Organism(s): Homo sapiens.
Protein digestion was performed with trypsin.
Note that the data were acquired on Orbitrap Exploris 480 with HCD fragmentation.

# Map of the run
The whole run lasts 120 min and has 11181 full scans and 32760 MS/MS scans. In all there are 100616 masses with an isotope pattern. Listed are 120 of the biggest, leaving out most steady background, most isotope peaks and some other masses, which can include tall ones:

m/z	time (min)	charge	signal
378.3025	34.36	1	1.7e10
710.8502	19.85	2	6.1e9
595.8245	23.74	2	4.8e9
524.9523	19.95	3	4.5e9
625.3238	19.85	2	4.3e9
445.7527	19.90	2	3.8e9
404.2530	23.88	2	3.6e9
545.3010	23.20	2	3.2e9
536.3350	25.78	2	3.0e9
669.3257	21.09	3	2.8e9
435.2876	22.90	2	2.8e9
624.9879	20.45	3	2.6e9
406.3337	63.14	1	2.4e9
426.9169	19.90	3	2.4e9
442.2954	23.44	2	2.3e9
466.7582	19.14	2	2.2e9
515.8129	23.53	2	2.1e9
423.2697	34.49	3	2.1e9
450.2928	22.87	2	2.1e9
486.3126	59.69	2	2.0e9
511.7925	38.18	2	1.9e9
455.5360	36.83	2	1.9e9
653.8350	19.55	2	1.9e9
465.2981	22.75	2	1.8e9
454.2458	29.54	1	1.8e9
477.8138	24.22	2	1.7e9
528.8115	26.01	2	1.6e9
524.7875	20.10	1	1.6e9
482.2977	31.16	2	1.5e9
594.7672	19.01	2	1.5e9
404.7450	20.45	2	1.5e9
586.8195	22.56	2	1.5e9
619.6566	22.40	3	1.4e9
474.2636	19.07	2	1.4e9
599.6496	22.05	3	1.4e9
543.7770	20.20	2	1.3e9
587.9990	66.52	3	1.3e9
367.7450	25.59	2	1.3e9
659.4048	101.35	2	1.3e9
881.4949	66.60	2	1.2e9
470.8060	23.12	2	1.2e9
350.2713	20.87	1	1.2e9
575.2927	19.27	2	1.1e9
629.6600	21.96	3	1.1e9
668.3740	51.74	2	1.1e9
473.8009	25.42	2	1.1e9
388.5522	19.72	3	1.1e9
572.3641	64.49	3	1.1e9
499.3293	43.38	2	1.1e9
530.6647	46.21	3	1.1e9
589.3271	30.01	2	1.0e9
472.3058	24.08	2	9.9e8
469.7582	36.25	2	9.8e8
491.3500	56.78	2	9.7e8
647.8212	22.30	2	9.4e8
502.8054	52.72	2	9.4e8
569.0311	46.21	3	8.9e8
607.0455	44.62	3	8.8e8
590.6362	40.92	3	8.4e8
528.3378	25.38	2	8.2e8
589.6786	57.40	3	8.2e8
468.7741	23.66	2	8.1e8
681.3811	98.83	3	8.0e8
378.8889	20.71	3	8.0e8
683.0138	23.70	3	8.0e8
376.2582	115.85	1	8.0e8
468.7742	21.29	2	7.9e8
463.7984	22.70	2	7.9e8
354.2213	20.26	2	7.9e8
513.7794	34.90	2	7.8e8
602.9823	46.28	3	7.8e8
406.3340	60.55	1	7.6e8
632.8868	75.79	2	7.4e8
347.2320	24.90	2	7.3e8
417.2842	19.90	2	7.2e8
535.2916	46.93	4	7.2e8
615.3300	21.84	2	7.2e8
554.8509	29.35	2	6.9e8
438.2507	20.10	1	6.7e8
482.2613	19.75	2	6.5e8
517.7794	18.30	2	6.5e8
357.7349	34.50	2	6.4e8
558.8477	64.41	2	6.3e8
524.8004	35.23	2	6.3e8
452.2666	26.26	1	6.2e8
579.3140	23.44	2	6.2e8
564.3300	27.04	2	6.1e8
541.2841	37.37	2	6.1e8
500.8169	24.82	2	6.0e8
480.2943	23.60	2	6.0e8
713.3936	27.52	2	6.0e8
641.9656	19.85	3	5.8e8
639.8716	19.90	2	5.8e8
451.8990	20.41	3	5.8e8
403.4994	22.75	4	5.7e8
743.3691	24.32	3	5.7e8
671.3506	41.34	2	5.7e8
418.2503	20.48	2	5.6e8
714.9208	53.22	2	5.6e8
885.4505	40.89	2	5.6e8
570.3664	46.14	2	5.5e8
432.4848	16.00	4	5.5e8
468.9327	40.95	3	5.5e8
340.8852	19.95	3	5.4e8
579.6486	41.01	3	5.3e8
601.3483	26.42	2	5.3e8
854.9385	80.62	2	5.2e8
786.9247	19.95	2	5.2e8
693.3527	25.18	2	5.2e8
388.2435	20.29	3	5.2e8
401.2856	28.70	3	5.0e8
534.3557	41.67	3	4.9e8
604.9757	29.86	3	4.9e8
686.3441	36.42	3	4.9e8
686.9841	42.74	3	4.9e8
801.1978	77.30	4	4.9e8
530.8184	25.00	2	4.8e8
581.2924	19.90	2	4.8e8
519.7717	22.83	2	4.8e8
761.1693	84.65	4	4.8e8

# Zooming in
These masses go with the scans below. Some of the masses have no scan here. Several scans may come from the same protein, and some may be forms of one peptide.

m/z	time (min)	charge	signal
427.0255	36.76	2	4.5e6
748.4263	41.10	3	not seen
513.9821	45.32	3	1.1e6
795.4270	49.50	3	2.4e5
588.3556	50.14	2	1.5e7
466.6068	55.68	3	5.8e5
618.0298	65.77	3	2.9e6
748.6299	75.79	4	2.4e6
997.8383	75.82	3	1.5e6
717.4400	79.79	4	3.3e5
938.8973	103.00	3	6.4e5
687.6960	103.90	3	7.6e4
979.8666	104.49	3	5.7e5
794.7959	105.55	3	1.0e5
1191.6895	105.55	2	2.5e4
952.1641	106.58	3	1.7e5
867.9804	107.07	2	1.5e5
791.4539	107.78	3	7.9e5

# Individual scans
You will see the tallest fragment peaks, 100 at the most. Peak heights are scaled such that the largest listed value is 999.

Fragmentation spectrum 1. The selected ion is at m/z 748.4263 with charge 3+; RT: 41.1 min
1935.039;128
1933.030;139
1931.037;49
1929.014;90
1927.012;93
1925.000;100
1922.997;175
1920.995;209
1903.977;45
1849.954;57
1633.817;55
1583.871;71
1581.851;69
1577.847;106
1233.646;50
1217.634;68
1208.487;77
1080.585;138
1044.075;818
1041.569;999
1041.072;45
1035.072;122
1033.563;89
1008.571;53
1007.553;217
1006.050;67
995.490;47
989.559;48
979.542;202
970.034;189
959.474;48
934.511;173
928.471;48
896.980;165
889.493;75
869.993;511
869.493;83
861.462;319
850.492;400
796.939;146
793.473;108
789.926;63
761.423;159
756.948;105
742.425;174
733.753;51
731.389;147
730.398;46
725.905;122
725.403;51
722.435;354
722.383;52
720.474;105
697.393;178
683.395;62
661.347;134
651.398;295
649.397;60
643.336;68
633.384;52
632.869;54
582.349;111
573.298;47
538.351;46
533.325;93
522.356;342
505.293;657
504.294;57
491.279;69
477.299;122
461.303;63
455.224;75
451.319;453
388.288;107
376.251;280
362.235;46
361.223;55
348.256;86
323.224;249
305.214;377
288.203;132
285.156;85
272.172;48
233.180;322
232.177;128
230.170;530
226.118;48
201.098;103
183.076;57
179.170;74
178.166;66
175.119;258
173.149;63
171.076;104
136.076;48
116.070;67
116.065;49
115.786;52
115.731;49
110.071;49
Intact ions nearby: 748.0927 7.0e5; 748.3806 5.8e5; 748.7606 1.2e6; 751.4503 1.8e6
Leading candidate: [TMTpro]-AEPEK[TMTpro]TEGAAEAK[TMTpro] [0.99]
Source protein: Brain acid soluble protein 1 (BASP1, P80723)
Assignments:
| m/z | ion |
|---|---|
| 305.214 | whole tag |
| 348.256 | a1 |
| 376.251 | b1 |
| 451.319 | y1 |
| 477.299 | a2 |
| 505.293 | b2 |
| 522.356 | y2 |
| 582.349 | b5++ |
| 632.869 | b6++ |
| 633.384 | y3-H2O |
| 651.398 | y3 |
| 697.393 | b7++ |
| 722.435 | y4 |
| 725.905 | b8++ |
| 731.389 | b4 |
| 742.425 | precursor-H2O+++ |
| 756.948 | y9++ |
| 761.423 | b9++ |
| 793.473 | y5 |
| 796.939 | b10++ |
| 850.492 | y6 |
| 861.462 | b11++ |
| 869.993 | y11++ |
| 889.493 | internal PEK[TMTpro]TE |
| 896.980 | b12++ |
| 934.511 | y12++ |
| 979.542 | y7 |
| 1080.585 | y8 |

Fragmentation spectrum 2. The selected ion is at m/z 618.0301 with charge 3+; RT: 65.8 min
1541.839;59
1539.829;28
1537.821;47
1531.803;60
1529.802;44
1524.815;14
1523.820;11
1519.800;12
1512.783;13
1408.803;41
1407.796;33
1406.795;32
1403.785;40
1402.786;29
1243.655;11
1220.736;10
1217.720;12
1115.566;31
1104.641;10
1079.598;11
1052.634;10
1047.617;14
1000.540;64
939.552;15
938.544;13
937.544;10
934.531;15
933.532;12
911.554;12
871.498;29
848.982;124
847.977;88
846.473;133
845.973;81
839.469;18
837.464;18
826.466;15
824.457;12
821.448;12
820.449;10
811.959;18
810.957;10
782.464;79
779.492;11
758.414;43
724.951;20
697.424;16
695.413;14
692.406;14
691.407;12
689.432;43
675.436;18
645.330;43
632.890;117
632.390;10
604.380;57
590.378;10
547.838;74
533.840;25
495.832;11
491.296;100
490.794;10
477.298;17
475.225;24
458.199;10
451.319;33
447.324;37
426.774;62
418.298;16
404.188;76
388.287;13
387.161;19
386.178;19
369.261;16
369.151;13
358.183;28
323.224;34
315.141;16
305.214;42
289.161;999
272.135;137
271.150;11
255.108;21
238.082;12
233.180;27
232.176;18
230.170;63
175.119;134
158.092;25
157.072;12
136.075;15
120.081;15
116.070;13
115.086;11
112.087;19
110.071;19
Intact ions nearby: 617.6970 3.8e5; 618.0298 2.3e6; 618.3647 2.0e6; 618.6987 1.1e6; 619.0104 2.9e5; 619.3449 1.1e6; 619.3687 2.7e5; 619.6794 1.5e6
Leading candidate: [TMTpro]-K[TMTpro]DEILGIAN[Deamidated]NR [0.99]
Source protein: Fermitin family homolog 3 (FERMT3, Q86UX7)
Assignments:
| m/z | ion |
|---|---|
| 112.087 | imm(R-NH3) |
| 158.092 | y1-NH3 |
| 175.119 | y1 |
| 271.150 | y2-H2O |
| 272.135 | y2-NH3 |
| 289.161 | y2 |
| 305.214 | whole tag |
| 369.261 | b1++ |
| 386.178 | y3-H2O |
| 387.161 | y3-NH3 |
| 404.188 | y3 |
| 426.774 | b2++ |
| 458.199 | y4-NH3 |
| 475.225 | y4 |
| 491.296 | b3++ |
| 547.838 | b4++ |
| 604.380 | b5++ |
| 632.890 | b6++ |
| 645.330 | y6 |
| 689.432 | b7++ |
| 724.951 | b8++ |
| 758.414 | y7 |
| 782.464 | b9++ |
| 871.498 | y8 |
| 1000.540 | y9 |
| 1115.566 | y10 |

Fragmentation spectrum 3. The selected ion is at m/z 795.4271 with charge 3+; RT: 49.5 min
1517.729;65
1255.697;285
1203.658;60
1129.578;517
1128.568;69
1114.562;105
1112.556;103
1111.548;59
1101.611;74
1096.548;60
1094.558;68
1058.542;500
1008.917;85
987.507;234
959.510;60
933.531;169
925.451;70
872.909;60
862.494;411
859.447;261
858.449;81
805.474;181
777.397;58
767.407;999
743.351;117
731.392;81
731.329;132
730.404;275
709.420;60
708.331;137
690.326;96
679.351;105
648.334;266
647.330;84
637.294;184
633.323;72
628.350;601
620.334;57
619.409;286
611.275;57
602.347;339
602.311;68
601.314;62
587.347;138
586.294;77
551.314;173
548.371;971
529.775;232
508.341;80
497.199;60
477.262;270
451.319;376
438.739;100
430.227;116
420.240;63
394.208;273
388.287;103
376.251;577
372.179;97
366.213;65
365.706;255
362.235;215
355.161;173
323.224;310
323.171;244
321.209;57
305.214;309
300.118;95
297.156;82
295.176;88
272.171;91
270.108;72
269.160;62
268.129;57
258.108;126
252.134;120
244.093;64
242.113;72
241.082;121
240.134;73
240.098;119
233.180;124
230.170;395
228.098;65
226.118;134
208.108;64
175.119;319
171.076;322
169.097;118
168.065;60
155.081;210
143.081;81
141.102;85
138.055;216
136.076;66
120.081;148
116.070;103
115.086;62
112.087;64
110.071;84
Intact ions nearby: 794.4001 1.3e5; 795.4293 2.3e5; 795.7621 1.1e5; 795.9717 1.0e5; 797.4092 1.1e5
Leading candidate: [TMTpro]-APEQEQAAPGPAAGGEAPK[TMTpro] [0.99]
Source protein: Brain acid soluble protein 1 (BASP1, P80723)
Assignments:
| m/z | ion |
|---|---|
| 226.118 | internal APG |
| 240.098 | internal GEA-H2O |
| 240.134 | internal AAP |
| 244.093 | internal GGE |
| 252.134 | internal PGP |
| 258.108 | internal GEA |
| 297.156 | internal AAPG |
| 305.214 | whole tag |
| 323.171 | internal APGP |
| 355.161 | internal PEQ |
| 366.213 | y4-NH3++ |
| 376.251 | b1 |
| 394.208 | internal PGPAA |
| 451.319 | y1 |
| 548.371 | y2 |
| 551.314 | y9++ |
| 602.347 | b3 |
| 619.409 | y3 |
| 628.350 | y11++ |
| 730.404 | b4 |
| 805.474 | y5 |
| 859.447 | b5 |
| 862.494 | y6 |
| 933.531 | y7 |
| 959.510 | a6 |
| 987.507 | b6 |
| 1058.542 | b7 |
| 1101.611 | y9 |
| 1112.556 | b8-NH3 |
| 1129.578 | b8 |
| 1255.697 | y11 |

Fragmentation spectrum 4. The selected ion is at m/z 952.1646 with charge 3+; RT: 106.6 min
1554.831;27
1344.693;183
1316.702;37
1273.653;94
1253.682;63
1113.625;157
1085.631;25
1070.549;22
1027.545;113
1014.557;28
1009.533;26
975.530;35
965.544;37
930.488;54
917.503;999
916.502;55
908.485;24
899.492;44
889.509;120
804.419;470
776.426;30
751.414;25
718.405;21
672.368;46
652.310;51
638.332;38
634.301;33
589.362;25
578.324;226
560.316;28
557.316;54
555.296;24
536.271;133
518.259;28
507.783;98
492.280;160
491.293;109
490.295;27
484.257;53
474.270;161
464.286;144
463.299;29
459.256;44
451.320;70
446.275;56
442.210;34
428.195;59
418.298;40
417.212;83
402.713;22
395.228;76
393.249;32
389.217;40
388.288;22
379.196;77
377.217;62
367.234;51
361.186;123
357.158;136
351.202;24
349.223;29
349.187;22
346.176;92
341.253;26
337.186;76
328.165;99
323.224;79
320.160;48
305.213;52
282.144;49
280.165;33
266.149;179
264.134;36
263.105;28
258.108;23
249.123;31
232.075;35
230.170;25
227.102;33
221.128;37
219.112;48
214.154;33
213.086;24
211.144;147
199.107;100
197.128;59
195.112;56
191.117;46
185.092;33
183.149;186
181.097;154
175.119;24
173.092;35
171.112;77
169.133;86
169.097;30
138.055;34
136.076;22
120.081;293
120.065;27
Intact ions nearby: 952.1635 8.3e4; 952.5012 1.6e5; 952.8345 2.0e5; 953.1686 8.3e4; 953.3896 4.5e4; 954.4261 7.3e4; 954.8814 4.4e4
Leading candidate: [TMTpro]-WSPELPVC[Carbamidomethyl]APIIC[Carbamidomethyl]PPPSIPTFAT [0.99]
Source protein: Beta-2-glycoprotein 1 (APOH, P02749)
Assignments:
| m/z | ion |
|---|---|
| 120.065 | y1 |
| 120.081 | imm(F) |
| 169.097 | internal AP |
| 169.133 | internal PV-CO |
| 171.112 | internal PT-CO |
| 173.092 | y2-H2O |
| 181.097 | internal PT-H2O |
| 183.149 | internal LP-CO |
| 185.092 | internal SP |
| 191.117 | internal FA-CO |
| 195.112 | internal PP |
| 197.128 | internal PV |
| 199.107 | internal PT |
| 211.144 | internal LP |
| 219.112 | internal FA |
| 221.128 | internal TF-CO |
| 227.102 | internal PE |
| 232.075 | internal C[Carbamidomethyl]A |
| 249.123 | internal TF |
| 264.134 | internal PPS-H2O |
| 282.144 | internal PPS |
| 305.213 | whole tag |
| 320.160 | y3-H2O |
| 328.165 | internal PTF-H2O |
| 346.176 | internal PTF |
| 357.158 | internal PVC[Carbamidomethyl] |
| 379.196 | internal PPPS |
| 395.228 | internal PPSI |
| 417.212 | internal PTFA |
| 428.195 | internal PVC[Carbamidomethyl]A |
| 442.210 | internal C[Carbamidomethyl]API |
| 459.256 | internal IPTF |
| 463.299 | a1 |
| 484.257 | internal PIIC[Carbamidomethyl] |
| 491.293 | b1 |
| 492.280 | internal PPPSI |
| 518.259 | y5-H2O |
| 536.271 | y5 |
| 560.316 | b2-H2O |
| 578.324 | b2 |
| 638.332 | internal PVC[Carbamidomethyl]API |
| 776.426 | a4 |
| 804.419 | b4 |
| 889.509 | a5 |
| 899.492 | b5-H2O |
| 917.503 | b5 |
| 930.488 | y9 |
| 1009.533 | y10-H2O |
| 1014.557 | b6 |
| 1027.545 | y10 |
| 1085.631 | a7 |
| 1113.625 | b7 |
| 1273.653 | b8 |
| 1316.702 | a9 |
| 1344.693 | b9 |
| 1554.831 | b11 |

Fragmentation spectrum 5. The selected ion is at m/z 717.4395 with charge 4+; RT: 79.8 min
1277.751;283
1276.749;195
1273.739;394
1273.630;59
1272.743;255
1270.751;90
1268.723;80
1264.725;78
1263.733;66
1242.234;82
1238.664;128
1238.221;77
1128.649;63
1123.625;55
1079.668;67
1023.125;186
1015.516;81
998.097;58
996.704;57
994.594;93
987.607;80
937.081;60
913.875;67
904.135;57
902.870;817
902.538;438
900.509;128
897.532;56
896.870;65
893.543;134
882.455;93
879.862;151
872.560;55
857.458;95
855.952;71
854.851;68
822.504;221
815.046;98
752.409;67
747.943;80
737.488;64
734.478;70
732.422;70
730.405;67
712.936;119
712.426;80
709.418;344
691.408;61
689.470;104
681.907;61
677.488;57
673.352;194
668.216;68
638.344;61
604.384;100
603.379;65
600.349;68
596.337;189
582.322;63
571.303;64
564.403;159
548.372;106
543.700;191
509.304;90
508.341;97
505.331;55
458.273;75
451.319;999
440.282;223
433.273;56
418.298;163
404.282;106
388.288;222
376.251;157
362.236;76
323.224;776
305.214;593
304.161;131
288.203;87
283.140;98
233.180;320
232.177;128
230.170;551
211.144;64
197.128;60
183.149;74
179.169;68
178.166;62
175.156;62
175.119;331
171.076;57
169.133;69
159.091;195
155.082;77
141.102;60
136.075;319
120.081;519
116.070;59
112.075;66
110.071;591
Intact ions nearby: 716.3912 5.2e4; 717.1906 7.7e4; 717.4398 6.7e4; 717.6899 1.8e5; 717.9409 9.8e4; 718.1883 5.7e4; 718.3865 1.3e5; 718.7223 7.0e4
Leading candidate: [TMTpro]-GFSLLATEDK[TMTpro]EALK[TMTpro]K[TMTpro] [0.98]
Source protein: Poly [ADP-ribose] polymerase 1 (PARP1, P09874)
Assignments:
| m/z | ion |
|---|---|
| 120.081 | imm(F) |
| 305.214 | whole tag |
| 362.236 | b1 |
| 451.319 | y1 |
| 509.304 | b2 |
| 543.700 | y6+++ |
| 596.337 | b3 |
| 691.408 | b4-H2O |
| 709.418 | b4 |
| 712.936 | precursor-H2O++++ |
| 815.046 | y6++ |
| 822.504 | b5 |
| 872.560 | y7++ |
| 893.543 | b6 |
| 900.509 | b11++ |
| 937.081 | y8++ |
| 987.607 | y9++ |
| 994.594 | b7 |
| 996.704 | y3 |
| 1023.125 | y10++ |
| 1079.668 | y11++ |
| 1123.625 | b8 |
| 1238.664 | b9 |

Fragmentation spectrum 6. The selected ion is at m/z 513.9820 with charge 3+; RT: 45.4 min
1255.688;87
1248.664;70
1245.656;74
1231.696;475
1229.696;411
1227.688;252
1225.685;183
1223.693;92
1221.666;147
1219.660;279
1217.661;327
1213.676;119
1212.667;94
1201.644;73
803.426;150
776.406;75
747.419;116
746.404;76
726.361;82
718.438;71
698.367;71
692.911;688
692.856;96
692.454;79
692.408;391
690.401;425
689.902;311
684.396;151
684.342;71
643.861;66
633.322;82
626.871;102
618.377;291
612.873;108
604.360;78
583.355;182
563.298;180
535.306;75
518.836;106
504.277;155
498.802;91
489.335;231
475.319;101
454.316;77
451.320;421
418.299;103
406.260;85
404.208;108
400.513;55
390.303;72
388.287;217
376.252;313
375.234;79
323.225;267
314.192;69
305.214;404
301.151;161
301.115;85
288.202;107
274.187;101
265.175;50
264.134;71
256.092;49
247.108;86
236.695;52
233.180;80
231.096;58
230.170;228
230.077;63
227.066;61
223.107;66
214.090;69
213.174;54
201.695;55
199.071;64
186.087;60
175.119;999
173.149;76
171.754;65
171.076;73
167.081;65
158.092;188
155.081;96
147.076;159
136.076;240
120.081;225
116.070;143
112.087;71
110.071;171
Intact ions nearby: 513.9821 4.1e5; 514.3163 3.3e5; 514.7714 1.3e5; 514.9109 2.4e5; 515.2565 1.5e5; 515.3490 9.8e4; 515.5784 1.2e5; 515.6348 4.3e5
Leading candidate: [TMTpro]-K[TMTpro]GIEESLR [0.99]
Source protein: Hydroxyacyl-coenzyme A dehydrogenase, mitochondrial (HADH, Q16836)
Assignments:
| m/z | ion |
|---|---|
| 112.087 | imm(R-NH3) |
| 158.092 | y1-NH3 |
| 175.119 | y1 |
| 288.202 | y2 |
| 305.214 | whole tag |
| 375.234 | y3 |
| 454.316 | b3++ |
| 504.277 | y4 |
| 518.836 | b4++ |
| 583.355 | b5++ |
| 626.871 | b6++ |
| 633.322 | y5 |
| 746.404 | y6 |
| 803.426 | y7 |

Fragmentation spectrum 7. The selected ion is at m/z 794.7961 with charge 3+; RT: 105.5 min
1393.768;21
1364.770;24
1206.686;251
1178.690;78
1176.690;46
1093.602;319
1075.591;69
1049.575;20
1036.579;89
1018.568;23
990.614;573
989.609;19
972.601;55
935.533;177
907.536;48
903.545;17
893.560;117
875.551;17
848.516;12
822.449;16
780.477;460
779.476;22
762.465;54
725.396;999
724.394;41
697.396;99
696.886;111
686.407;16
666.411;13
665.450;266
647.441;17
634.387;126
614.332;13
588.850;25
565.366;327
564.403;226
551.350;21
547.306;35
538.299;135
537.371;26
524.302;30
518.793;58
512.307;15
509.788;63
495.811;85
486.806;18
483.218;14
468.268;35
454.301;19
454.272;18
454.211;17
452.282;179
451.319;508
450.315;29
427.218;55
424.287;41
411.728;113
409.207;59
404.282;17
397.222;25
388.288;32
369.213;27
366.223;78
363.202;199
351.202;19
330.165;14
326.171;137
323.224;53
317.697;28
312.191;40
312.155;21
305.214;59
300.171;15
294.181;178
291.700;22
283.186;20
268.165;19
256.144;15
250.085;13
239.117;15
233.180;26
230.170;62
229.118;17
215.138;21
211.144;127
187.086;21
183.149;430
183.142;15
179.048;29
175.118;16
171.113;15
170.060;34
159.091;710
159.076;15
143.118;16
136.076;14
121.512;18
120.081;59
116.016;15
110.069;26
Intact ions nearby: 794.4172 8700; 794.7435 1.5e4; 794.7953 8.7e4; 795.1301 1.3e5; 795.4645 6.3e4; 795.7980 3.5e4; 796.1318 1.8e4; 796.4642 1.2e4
Leading candidate: [TMTpro]-FIC[Carbamidomethyl]PLTGLWPIN[Deamidated]TLK[TMTpro] [0.99]
Source protein: Beta-2-glycoprotein 1 (APOH, P02749)
Assignments:
| m/z | ion |
|---|---|
| 120.081 | imm(F) |
| 143.118 | internal GL-CO |
| 159.076 | internal TG |
| 159.091 | imm(W) |
| 171.113 | internal GL |
| 183.149 | internal PL-CO |
| 211.144 | internal PL |
| 215.138 | internal LT |
| 229.118 | internal IN[Deamidated] |
| 294.181 | internal PLT-H2O |
| 300.171 | internal LW |
| 305.214 | whole tag |
| 312.155 | internal IN[Deamidated]T-H2O |
| 312.191 | internal PLT |
| 326.171 | internal PIN[Deamidated] |
| 330.165 | internal IN[Deamidated]T |
| 369.213 | internal PLTG |
| 397.222 | internal LWP |
| 424.287 | a1 |
| 427.218 | internal PIN[Deamidated]T |
| 451.319 | y1 |
| 452.282 | b1 |
| 486.806 | y6-H2O++ |
| 495.811 | y6++ |
| 537.371 | a2 |
| 564.403 | y2 |
| 565.366 | b2 |
| 588.850 | y7++ |
| 647.441 | y3-H2O |
| 665.450 | y3 |
| 697.396 | a3 |
| 725.396 | b3 |
| 762.465 | y4-H2O |
| 780.477 | y4 |
| 822.449 | b4 |
| 875.551 | y5-H2O |
| 893.560 | y5 |
| 907.536 | a5 |
| 935.533 | b5 |
| 972.601 | y6-H2O |
| 990.614 | y6 |
| 1018.568 | b6-H2O |
| 1036.579 | b6 |
| 1075.591 | b7-H2O |
| 1093.602 | b7 |
| 1176.690 | y7 |
| 1178.690 | a8 |
| 1206.686 | b8 |

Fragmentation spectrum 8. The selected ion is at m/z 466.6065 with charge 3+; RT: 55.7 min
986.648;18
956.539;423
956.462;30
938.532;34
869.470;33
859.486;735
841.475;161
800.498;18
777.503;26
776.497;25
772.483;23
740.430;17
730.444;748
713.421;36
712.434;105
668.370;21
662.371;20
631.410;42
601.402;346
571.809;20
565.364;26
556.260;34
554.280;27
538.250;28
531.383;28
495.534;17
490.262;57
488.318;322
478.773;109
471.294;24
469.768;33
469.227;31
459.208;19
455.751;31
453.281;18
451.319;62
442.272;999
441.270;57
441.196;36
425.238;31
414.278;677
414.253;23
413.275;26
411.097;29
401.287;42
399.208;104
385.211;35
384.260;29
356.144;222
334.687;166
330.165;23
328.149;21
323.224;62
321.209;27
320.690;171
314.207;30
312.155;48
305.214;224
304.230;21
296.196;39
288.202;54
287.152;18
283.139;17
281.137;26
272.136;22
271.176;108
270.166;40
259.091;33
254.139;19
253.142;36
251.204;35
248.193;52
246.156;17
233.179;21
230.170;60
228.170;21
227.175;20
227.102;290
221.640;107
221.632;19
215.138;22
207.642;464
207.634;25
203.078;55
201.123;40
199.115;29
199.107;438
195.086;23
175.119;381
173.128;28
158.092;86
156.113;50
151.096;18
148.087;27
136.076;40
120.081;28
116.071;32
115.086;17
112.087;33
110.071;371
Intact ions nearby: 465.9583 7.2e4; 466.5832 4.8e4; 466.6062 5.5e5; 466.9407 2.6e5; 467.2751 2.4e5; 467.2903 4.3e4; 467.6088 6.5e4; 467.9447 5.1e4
Leading candidate: [TMTpro]-HPEELSLLR [0.99]
Source protein: Fermitin family homolog 3 (FERMT3, Q86UX7)
Assignments:
| m/z | ion |
|---|---|
| 110.071 | imm(H) |
| 112.087 | imm(R-NH3) |
| 158.092 | y1-NH3 |
| 173.128 | internal LS-CO |
| 175.119 | y1 |
| 199.107 | internal PE-CO |
| 201.123 | internal LS |
| 221.640 | b1++ |
| 227.102 | internal PE |
| 227.175 | internal LL |
| 259.091 | internal EE |
| 270.166 | b2++ |
| 271.176 | y2-NH3 |
| 288.202 | y2 |
| 296.196 | internal LSL-H2O |
| 305.214 | whole tag |
| 312.155 | internal ELS-H2O |
| 314.207 | internal LSL |
| 330.165 | internal ELS |
| 334.687 | b3++ |
| 356.144 | internal PEE |
| 384.260 | y3-NH3 |
| 399.208 | b4++ |
| 401.287 | y3 |
| 414.278 | a1 |
| 442.272 | b1 |
| 455.751 | b5++ |
| 459.208 | internal EELS |
| 469.227 | internal PEEL |
| 469.768 | y8-H2O++ |
| 471.294 | y4-NH3 |
| 478.773 | y8++ |
| 488.318 | y4 |
| 490.262 | b6-H2O++ |
| 556.260 | internal PEELS |
| 601.402 | y5 |
| 668.370 | b3 |
| 712.434 | y6-H2O |
| 713.421 | y6-NH3 |
| 730.444 | y6 |
| 841.475 | y7-H2O |
| 859.486 | y7 |
| 938.532 | y8-H2O |
| 956.539 | y8 |

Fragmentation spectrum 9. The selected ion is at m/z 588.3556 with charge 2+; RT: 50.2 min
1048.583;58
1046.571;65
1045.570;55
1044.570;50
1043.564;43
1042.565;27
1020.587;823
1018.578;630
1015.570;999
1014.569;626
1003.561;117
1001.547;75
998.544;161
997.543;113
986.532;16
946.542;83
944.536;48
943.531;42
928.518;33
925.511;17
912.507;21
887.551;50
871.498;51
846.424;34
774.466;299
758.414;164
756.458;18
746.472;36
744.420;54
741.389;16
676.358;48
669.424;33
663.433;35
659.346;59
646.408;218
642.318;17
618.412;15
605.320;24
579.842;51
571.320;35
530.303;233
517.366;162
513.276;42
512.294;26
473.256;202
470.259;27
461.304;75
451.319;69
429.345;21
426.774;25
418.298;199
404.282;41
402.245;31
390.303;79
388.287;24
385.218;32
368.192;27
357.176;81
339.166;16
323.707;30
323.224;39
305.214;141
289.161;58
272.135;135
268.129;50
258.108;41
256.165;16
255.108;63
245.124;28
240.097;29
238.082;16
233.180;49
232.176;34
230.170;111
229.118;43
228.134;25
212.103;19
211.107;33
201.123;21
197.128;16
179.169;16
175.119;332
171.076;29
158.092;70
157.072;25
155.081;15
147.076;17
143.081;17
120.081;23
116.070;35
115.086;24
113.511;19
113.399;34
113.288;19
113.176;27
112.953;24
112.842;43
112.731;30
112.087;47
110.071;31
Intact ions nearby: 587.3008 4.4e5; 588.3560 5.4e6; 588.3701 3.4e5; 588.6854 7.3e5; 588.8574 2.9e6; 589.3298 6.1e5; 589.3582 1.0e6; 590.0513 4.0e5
Leading candidate: [TMTpro]-IVEQINR [0.99]
Source protein: Fermitin family homolog 3 (FERMT3, Q86UX7)
Assignments:
| m/z | ion |
|---|---|
| 112.087 | imm(R-NH3) |
| 158.092 | y1-NH3 |
| 175.119 | y1 |
| 272.135 | y2-NH3 |
| 289.161 | y2 |
| 305.214 | whole tag |
| 339.166 | internal VEQ-H2O |
| 357.176 | internal VEQ |
| 385.218 | y3-NH3 |
| 390.303 | a1 |
| 402.245 | y3 |
| 418.298 | b1 |
| 470.259 | internal VEQI |
| 512.294 | y4-H2O |
| 513.276 | y4-NH3 |
| 517.366 | b2 |
| 530.303 | y4 |
| 579.842 | precursor-NH3++ |
| 618.412 | a3 |
| 642.318 | y5-NH3 |
| 646.408 | b3 |
| 659.346 | y5 |
| 741.389 | y6-NH3 |
| 746.472 | a4 |
| 756.458 | b4-H2O |
| 758.414 | y6 |
| 774.466 | b4 |
| 887.551 | b5 |

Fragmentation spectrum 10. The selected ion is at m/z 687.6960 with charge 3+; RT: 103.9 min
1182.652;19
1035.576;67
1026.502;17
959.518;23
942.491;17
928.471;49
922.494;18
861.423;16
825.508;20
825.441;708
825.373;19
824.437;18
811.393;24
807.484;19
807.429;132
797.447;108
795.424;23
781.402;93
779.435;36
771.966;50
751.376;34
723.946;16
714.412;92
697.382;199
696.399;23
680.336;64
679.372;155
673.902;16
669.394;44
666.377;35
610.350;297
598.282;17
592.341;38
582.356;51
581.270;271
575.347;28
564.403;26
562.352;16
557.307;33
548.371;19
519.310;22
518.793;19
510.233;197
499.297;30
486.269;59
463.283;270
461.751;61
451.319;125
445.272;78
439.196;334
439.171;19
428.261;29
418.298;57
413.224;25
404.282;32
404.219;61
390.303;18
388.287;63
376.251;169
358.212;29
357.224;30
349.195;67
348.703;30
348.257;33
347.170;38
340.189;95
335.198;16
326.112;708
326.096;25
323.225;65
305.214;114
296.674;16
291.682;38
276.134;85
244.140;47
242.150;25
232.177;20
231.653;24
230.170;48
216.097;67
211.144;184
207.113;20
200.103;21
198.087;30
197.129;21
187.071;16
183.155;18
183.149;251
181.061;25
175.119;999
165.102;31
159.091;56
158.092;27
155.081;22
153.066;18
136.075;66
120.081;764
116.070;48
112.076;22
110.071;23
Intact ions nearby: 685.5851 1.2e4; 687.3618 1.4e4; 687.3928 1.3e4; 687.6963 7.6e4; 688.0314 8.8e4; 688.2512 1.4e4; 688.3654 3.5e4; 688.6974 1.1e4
Leading candidate: [TMTpro]-ASFSQPLFQAVAAIC[Trioxidation]R [0.90]
Source protein: Fermitin family homolog 3 (FERMT3, Q86UX7)
Assignments:
| m/z | ion |
|---|---|
| 120.081 | imm(F) |
| 158.092 | y1-NH3 |
| 175.119 | y1 |
| 183.149 | internal PL-CO |
| 198.087 | internal SQ-H2O |
| 200.103 | internal QA |
| 211.144 | internal PL |
| 216.097 | internal SQ |
| 242.150 | internal AVA |
| 276.134 | internal FQ |
| 305.214 | whole tag |
| 326.112 | y2 |
| 347.170 | internal FQA |
| 348.257 | a1 |
| 358.212 | internal PLF |
| 376.251 | b1 |
| 439.196 | y3 |
| 445.272 | b2-H2O |
| 463.283 | b2 |
| 486.269 | internal QPLF |
| 510.233 | y4 |
| 557.307 | internal PLFQA |
| 581.270 | y5 |
| 582.356 | a3 |
| 592.341 | b3-H2O |
| 610.350 | b3 |
| 679.372 | b4-H2O |
| 680.336 | y6 |
| 697.382 | b4 |
| 751.376 | y7 |
| 797.447 | a5 |
| 807.429 | b5-H2O |
| 825.441 | b5 |
| 922.494 | b6 |
| 1026.502 | y9 |
| 1035.576 | b7 |
| 1182.652 | b8 |

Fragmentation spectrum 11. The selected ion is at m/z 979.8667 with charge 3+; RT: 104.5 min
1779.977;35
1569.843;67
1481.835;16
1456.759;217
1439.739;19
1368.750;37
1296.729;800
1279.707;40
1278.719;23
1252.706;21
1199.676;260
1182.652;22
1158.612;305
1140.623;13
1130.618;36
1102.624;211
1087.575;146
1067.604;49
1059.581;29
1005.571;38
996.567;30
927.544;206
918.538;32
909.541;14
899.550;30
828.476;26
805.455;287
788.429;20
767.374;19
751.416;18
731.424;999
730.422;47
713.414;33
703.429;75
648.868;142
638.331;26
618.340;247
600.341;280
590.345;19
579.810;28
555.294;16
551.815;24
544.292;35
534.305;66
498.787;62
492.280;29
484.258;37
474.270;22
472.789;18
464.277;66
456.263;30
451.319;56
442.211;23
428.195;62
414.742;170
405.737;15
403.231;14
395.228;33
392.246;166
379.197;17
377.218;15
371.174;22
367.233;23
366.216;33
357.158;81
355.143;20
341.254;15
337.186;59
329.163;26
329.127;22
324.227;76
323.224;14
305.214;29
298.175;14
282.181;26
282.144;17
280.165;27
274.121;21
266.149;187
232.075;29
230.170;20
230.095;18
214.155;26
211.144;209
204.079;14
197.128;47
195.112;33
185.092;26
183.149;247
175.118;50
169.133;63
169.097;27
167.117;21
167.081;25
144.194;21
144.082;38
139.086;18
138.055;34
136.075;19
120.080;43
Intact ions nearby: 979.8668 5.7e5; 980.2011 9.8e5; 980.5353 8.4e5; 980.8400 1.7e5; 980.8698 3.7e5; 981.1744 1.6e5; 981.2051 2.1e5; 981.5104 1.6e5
Leading candidate: [TMTpro]-SPELPVC[Carbamidomethyl]APIIC[Carbamidomethyl]PPPSIPTFATLR [0.99]
Source protein: Beta-2-glycoprotein 1 (APOH, P02749)
Assignments:
| m/z | ion |
|---|---|
| 120.080 | imm(F) |
| 167.081 | internal PS-H2O |
| 167.117 | internal PP-CO |
| 169.097 | internal AP |
| 169.133 | internal PV-CO |
| 175.118 | y1 |
| 183.149 | internal LP-CO |
| 185.092 | internal PS |
| 195.112 | internal PP |
| 197.128 | internal PV |
| 204.079 | internal C[Carbamidomethyl]A-CO |
| 211.144 | internal LP |
| 232.075 | internal C[Carbamidomethyl]A |
| 274.121 | internal IC[Carbamidomethyl] |
| 280.165 | internal PSI-H2O |
| 282.144 | internal PPS |
| 282.181 | internal API |
| 298.175 | internal PSI |
| 305.214 | whole tag |
| 324.227 | internal PII |
| 329.127 | internal C[Carbamidomethyl]AP |
| 355.143 | internal C[Carbamidomethyl]PP |
| 357.158 | internal PVC[Carbamidomethyl] |
| 371.174 | internal IC[Carbamidomethyl]P |
| 379.197 | internal PPPS |
| 392.246 | b1 |
| 395.228 | internal PPSI |
| 403.231 | y7++ |
| 428.195 | internal PVC[Carbamidomethyl]A |
| 442.211 | internal C[Carbamidomethyl]API |
| 484.258 | internal PIIC[Carbamidomethyl] |
| 492.280 | internal PPPSI |
| 551.815 | y10++ |
| 590.345 | a3 |
| 600.341 | y11++ |
| 618.340 | b3 |
| 638.331 | internal PVC[Carbamidomethyl]API |
| 648.868 | y12++ |
| 703.429 | a4 |
| 713.414 | b4-H2O |
| 731.424 | b4 |
| 788.429 | y7-NH3 |
| 805.455 | y7 |
| 828.476 | b5 |
| 899.550 | a6 |
| 909.541 | b6-H2O |
| 918.538 | y8 |
| 927.544 | b6 |
| 1005.571 | y9 |
| 1059.581 | a7 |
| 1087.575 | b7 |
| 1102.624 | y10 |
| 1130.618 | a8 |
| 1158.612 | b8 |
| 1182.652 | y11-NH3 |
| 1199.676 | y11 |
| 1278.719 | y12-H2O |
| 1279.707 | y12-NH3 |
| 1296.729 | y12 |
| 1368.750 | b10 |
| 1439.739 | y13-NH3 |
| 1456.759 | y13 |
| 1481.835 | b11 |
| 1569.843 | y14 |
| 1779.977 | y16 |

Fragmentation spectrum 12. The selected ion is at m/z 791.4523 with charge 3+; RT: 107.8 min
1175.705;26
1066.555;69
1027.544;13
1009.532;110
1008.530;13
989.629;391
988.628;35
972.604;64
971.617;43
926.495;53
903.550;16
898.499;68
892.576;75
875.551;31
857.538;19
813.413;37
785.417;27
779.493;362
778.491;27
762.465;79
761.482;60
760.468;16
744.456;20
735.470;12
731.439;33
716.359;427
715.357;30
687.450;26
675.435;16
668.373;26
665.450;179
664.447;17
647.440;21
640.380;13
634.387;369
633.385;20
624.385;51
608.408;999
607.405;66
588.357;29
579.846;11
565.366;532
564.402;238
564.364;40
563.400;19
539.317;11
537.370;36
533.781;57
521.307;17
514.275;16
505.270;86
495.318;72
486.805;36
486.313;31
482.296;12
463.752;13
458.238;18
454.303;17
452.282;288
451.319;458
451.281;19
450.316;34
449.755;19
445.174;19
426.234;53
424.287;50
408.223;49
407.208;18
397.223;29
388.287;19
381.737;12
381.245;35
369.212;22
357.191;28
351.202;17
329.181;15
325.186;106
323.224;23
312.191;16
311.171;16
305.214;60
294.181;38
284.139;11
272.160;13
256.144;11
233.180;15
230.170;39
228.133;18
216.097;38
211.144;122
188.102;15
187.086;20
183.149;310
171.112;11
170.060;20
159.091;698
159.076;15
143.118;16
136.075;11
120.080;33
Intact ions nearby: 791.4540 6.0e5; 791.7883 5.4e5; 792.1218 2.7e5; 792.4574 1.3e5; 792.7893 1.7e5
Compared with scan 7, the neutral mass is about 10.03 Da lighter. Recurring here: that scan's b1, b2, y1, y2 and y3.
Leading candidate: [TMTpro]-FIC[Trioxidation]PLTGLWPINTLK[TMTpro] [0.90]
Source protein: Beta-2-glycoprotein 1 (APOH, P02749)
Assignments:
| m/z | ion |
|---|---|
| 120.080 | imm(F) |
| 143.118 | internal GL-CO |
| 159.076 | internal TG |
| 159.091 | imm(W) |
| 171.112 | internal GL |
| 183.149 | internal PL-CO |
| 188.102 | internal NT-CO |
| 211.144 | internal PL |
| 216.097 | internal NT |
| 228.133 | internal IN |
| 256.144 | internal WP-CO |
| 272.160 | internal LTG |
| 284.139 | internal WP |
| 294.181 | internal PLT-H2O |
| 305.214 | whole tag |
| 311.171 | internal INT-H2O |
| 312.191 | internal PLT |
| 325.186 | internal PIN |
| 329.181 | internal INT |
| 357.191 | internal GLW |
| 369.212 | internal PLTG |
| 381.245 | y4-H2O++ |
| 381.737 | y4-NH3++ |
| 397.223 | internal LWP |
| 424.287 | a1 |
| 426.234 | internal PINT |
| 451.319 | y1 |
| 452.282 | b1 |
| 458.238 | internal TGLW |
| 482.296 | internal PLTGL |
| 486.313 | y6-H2O++ |
| 486.805 | y6-NH3++ |
| 495.318 | y6++ |
| 537.370 | a2 |
| 539.317 | internal PINTL |
| 564.402 | y2 |
| 565.366 | b2 |
| 579.846 | y7-NH3++ |
| 588.357 | y7++ |
| 647.440 | y3-H2O |
| 665.450 | y3 |
| 668.373 | internal PLTGLW |
| 716.359 | b3 |
| 761.482 | y4-H2O |
| 762.465 | y4-NH3 |
| 779.493 | y4 |
| 785.417 | a4 |
| 813.413 | b4 |
| 875.551 | y5-NH3 |
| 892.576 | y5 |
| 898.499 | a5 |
| 926.495 | b5 |
| 971.617 | y6-H2O |
| 972.604 | y6-NH3 |
| 989.629 | y6 |
| 1009.532 | b6-H2O |
| 1027.544 | b6 |
| 1066.555 | b7-H2O |
| 1175.705 | y7 |

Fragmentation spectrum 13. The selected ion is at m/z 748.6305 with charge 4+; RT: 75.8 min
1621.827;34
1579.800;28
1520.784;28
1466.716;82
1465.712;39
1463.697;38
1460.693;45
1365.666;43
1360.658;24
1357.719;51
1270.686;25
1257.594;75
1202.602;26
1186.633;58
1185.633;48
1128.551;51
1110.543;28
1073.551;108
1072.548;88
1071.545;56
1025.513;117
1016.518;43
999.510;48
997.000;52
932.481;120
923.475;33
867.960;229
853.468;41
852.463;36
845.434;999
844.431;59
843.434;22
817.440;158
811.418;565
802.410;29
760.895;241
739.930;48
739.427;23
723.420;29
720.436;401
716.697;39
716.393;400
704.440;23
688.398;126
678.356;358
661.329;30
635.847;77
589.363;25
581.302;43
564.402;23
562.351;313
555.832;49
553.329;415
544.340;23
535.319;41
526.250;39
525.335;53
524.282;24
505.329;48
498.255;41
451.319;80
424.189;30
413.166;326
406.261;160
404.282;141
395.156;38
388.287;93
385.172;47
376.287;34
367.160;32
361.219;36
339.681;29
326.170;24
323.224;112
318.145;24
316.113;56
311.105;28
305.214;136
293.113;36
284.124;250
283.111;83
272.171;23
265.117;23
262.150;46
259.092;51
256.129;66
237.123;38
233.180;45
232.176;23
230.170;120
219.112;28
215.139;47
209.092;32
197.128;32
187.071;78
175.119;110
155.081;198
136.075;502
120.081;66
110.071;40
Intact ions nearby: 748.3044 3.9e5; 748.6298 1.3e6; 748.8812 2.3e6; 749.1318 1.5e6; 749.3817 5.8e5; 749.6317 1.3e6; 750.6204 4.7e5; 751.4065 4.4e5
Leading candidate: [TMTpro]-TFYEPGEEITYSC[Carbamidomethyl]K[TMTpro]PGYVSR [0.99]
Source protein: Beta-2-glycoprotein 1 (APOH, P02749)
Assignments:
| m/z | ion |
|---|---|
| 120.081 | imm(F) |
| 136.075 | imm(Y) |
| 155.081 | internal PG |
| 175.119 | y1 |
| 187.071 | internal GE |
| 197.128 | internal IT-H2O |
| 215.139 | internal IT |
| 237.123 | internal TY-CO |
| 259.092 | internal EE |
| 262.150 | y2 |
| 265.117 | internal TY |
| 284.124 | internal EPG |
| 293.113 | internal YE |
| 305.214 | whole tag |
| 316.113 | internal GEE |
| 318.145 | internal PGY |
| 339.681 | y6++ |
| 361.219 | y3 |
| 406.261 | b1 |
| 413.166 | internal EPGE |
| 524.282 | y4 |
| 525.335 | a2 |
| 526.250 | internal PGEEI |
| 535.319 | b2-H2O |
| 553.329 | b2 |
| 555.832 | y7++ |
| 581.302 | y5 |
| 635.847 | y8++ |
| 661.329 | y6-NH3 |
| 678.356 | y6 |
| 688.398 | a3 |
| 716.393 | b3 |
| 760.895 | y10++ |
| 802.410 | y11-H2O++ |
| 811.418 | y11++ |
| 817.440 | a4 |
| 843.434 | internal YSC[Carbamidomethyl]K[TMTpro] |
| 845.434 | b4 |
| 867.960 | y12++ |
| 923.475 | y13-H2O++ |
| 932.481 | y13++ |
| 997.000 | y14++ |
| 999.510 | b6 |
| 1025.513 | y15++ |
| 1110.543 | b7-H2O |
| 1128.551 | b7 |
| 1257.594 | b8 |
| 1270.686 | y8 |
| 1357.719 | y9 |
| 1520.784 | y10 |
| 1621.827 | y11 |

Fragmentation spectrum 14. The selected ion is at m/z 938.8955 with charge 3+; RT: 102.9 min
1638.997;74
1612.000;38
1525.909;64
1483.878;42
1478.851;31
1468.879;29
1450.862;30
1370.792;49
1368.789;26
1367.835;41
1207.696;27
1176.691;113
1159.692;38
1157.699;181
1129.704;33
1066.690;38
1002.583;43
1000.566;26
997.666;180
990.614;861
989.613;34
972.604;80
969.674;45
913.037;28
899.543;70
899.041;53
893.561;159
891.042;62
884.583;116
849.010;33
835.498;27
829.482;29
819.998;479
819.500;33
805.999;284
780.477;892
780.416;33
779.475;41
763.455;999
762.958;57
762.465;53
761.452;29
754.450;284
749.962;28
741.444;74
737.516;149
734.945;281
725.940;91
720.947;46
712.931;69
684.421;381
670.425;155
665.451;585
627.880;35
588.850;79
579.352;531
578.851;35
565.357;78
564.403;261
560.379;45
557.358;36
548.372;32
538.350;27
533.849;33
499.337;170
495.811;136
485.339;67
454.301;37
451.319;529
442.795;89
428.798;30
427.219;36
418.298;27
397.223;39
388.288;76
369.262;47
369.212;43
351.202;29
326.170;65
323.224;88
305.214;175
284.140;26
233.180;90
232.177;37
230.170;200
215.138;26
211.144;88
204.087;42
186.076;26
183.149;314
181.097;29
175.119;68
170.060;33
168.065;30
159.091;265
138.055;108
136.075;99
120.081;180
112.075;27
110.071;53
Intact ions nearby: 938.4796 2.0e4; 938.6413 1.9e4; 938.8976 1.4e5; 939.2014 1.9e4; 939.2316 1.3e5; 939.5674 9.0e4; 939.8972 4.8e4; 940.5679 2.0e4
Compared with scan 7, this peptide measures about 432.30 Da heavier. Recurring here: that scan's y2, y3, y4, y5, y6, y6++, y7 and y7++. Shifted by that mass: scan 7's b1 to 884.583 (b2 here), b2 to 997.666 (b3 here), b3 to 1157.699 (b4 here), b5 to 1367.835 (b6 here), b6 to 1468.879 (b7 here).
Leading candidate: [TMTpro]-K[TMTpro]FIC[Carbamidomethyl]PLTGLWPIN[Deamidated]TLK[TMTpro] [0.99]
Source protein: Beta-2-glycoprotein 1 (APOH, P02749)
Assignments:
| m/z | ion |
|---|---|
| 120.081 | imm(F) |
| 159.091 | imm(W) |
| 183.149 | internal PL-CO |
| 211.144 | internal PL |
| 215.138 | internal LT |
| 284.140 | internal WP |
| 305.214 | whole tag |
| 326.170 | internal PIN[Deamidated] |
| 369.212 | internal PLTG |
| 369.262 | b1++ |
| 397.223 | internal LWP |
| 427.219 | internal PIN[Deamidated]T |
| 442.795 | b2++ |
| 451.319 | y1 |
| 495.811 | y6++ |
| 499.337 | b3++ |
| 564.403 | y2 |
| 579.352 | b4++ |
| 588.850 | y7++ |
| 627.880 | b5++ |
| 665.451 | y3 |
| 684.421 | b6++ |
| 725.940 | b7-H2O++ |
| 734.945 | b7++ |
| 737.516 | b1 |
| 754.450 | b8-H2O++ |
| 762.465 | y4-H2O |
| 763.455 | b8++ |
| 780.477 | y4 |
| 819.998 | b9++ |
| 884.583 | b2 |
| 893.561 | y5 |
| 913.037 | b10++ |
| 969.674 | a3 |
| 972.604 | y6-H2O |
| 990.614 | y6 |
| 997.666 | b3 |
| 1129.704 | a4 |
| 1157.699 | b4 |
| 1176.691 | y7 |
| 1367.835 | b6 |
| 1450.862 | b7-H2O |
| 1468.879 | b7 |
| 1525.909 | b8 |
| 1638.997 | b9 |

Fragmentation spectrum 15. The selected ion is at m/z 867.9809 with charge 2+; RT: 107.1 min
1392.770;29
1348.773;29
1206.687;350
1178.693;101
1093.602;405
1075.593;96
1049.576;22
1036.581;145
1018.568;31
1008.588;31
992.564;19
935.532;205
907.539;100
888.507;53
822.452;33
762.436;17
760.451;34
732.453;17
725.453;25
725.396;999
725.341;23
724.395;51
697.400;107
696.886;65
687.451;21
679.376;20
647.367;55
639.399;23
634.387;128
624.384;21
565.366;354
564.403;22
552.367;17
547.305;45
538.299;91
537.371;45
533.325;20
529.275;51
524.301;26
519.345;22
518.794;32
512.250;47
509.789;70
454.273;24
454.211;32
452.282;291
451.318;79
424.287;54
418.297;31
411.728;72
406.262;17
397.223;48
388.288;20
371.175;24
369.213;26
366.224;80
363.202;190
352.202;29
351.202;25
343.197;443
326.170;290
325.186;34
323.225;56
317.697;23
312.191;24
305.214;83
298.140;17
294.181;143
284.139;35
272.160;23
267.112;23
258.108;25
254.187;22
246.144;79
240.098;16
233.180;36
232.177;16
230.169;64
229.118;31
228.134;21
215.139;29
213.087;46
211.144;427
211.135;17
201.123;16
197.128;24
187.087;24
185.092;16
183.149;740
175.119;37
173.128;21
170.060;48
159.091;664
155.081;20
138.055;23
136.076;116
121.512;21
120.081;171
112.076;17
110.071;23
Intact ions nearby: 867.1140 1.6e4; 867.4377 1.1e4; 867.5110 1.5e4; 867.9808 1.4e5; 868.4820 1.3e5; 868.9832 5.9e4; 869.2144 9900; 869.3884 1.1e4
Against scan 7, the neutral mass is about 647.42 Da lighter. Shared peaks include that scan's b1, b2, b3, b4, b5, b6, b7 and b8. Moved by the same mass: that scan's y5 to 246.144 (y2 here), y6 to 343.197 (y3 here), y7 to 529.275 (y4 here).
Leading candidate: [TMTpro]-FIC[Carbamidomethyl]PLTGLWPIN [0.99]
Source protein: Beta-2-glycoprotein 1 (APOH, P02749)
Assignments:
| m/z | ion |
|---|---|
| 120.081 | imm(F) |
| 159.091 | imm(W) |
| 183.149 | internal PL-CO |
| 197.128 | internal LT-H2O |
| 211.144 | internal PL |
| 215.139 | internal LT |
| 228.134 | y2-H2O |
| 229.118 | y2-NH3 |
| 246.144 | y2 |
| 272.160 | internal LTG |
| 284.139 | internal WP |
| 294.181 | internal PLT-H2O |
| 305.214 | whole tag |
| 312.191 | internal PLT |
| 325.186 | y3-H2O |
| 326.170 | y3-NH3 |
| 343.197 | y3 |
| 369.213 | internal PLTG |
| 371.175 | internal IC[Carbamidomethyl]P |
| 397.223 | internal LWP |
| 424.287 | a1 |
| 452.282 | b1 |
| 512.250 | y4-NH3 |
| 529.275 | y4 |
| 537.371 | a2 |
| 565.366 | b2 |
| 697.400 | a3 |
| 725.396 | b3 |
| 822.452 | b4 |
| 907.539 | a5 |
| 935.532 | b5 |
| 1008.588 | a6 |
| 1018.568 | b6-H2O |
| 1036.581 | b6 |
| 1075.593 | b7-H2O |
| 1093.602 | b7 |
| 1178.693 | a8 |
| 1206.687 | b8 |
| 1392.770 | b9 |

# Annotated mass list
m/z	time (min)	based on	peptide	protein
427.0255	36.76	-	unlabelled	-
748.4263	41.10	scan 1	[TMTpro]-AEPEK[TMTpro]TEGAAEAK[TMTpro]	BASP1
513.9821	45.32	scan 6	[TMTpro]-K[TMTpro]GIEESLR	HADH
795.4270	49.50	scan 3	[TMTpro]-APEQEQAAPGPAAGGEAPK[TMTpro]	BASP1
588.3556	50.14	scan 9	[TMTpro]-IVEQINR	FERMT3
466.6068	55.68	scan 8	[TMTpro]-HPEELSLLR	FERMT3
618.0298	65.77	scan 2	[TMTpro]-K[TMTpro]DEILGIAN[Deamidated]NR	FERMT3
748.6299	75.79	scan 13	[TMTpro]-TFYEPGEEITYSC[Carbamidomethyl]K[TMTpro]PGYVSR	APOH
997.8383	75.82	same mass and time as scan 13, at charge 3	[TMTpro]-TFYEPGEEITYSC[Carbamidomethyl]K[TMTpro]PGYVSR	APOH
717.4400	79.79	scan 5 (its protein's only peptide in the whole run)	[TMTpro]-GFSLLATEDK[TMTpro]EALK[TMTpro]K[TMTpro]	PARP1 (rests on one peptide)
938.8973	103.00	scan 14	[TMTpro]-K[TMTpro]FIC[Carbamidomethyl]PLTGLWPIN[Deamidated]TLK[TMTpro]	APOH
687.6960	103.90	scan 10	[TMTpro]-ASFSQPLFQAVAAIC[Trioxidation]R	FERMT3
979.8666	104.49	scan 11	[TMTpro]-SPELPVC[Carbamidomethyl]APIIC[Carbamidomethyl]PPPSIPTFATLR	APOH
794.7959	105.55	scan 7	[TMTpro]-FIC[Carbamidomethyl]PLTGLWPIN[Deamidated]TLK[TMTpro]	APOH
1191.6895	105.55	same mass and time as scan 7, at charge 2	[TMTpro]-FIC[Carbamidomethyl]PLTGLWPIN[Deamidated]TLK[TMTpro]	APOH
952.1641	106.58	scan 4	[TMTpro]-WSPELPVC[Carbamidomethyl]APIIC[Carbamidomethyl]PPPSIPTFAT	APOH
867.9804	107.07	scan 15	[TMTpro]-FIC[Carbamidomethyl]PLTGLWPIN	APOH
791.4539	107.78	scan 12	[TMTpro]-FIC[Trioxidation]PLTGLWPINTLK[TMTpro]	APOH

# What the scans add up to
- Scans 1 and 3: 2 peptides of Brain acid soluble protein 1 (BASP1, P80723). These scans cover residues 85-97 and 103-121 of its 227 residues.
- Scans 2, 8, 9 and 10: 4 peptides of Fermitin family homolog 3 (FERMT3, Q86UX7). These scans cover residues 49-55, 114-129, 135-143 and 567-577 of its 667 residues.
- Scans 4, 7, 11, 12, 13, 14 and 15: 6 peptides of Beta-2-glycoprotein 1 (APOH, P02749). These scans cover residues 39-58, 63-78 and 130-154 of its 345 residues.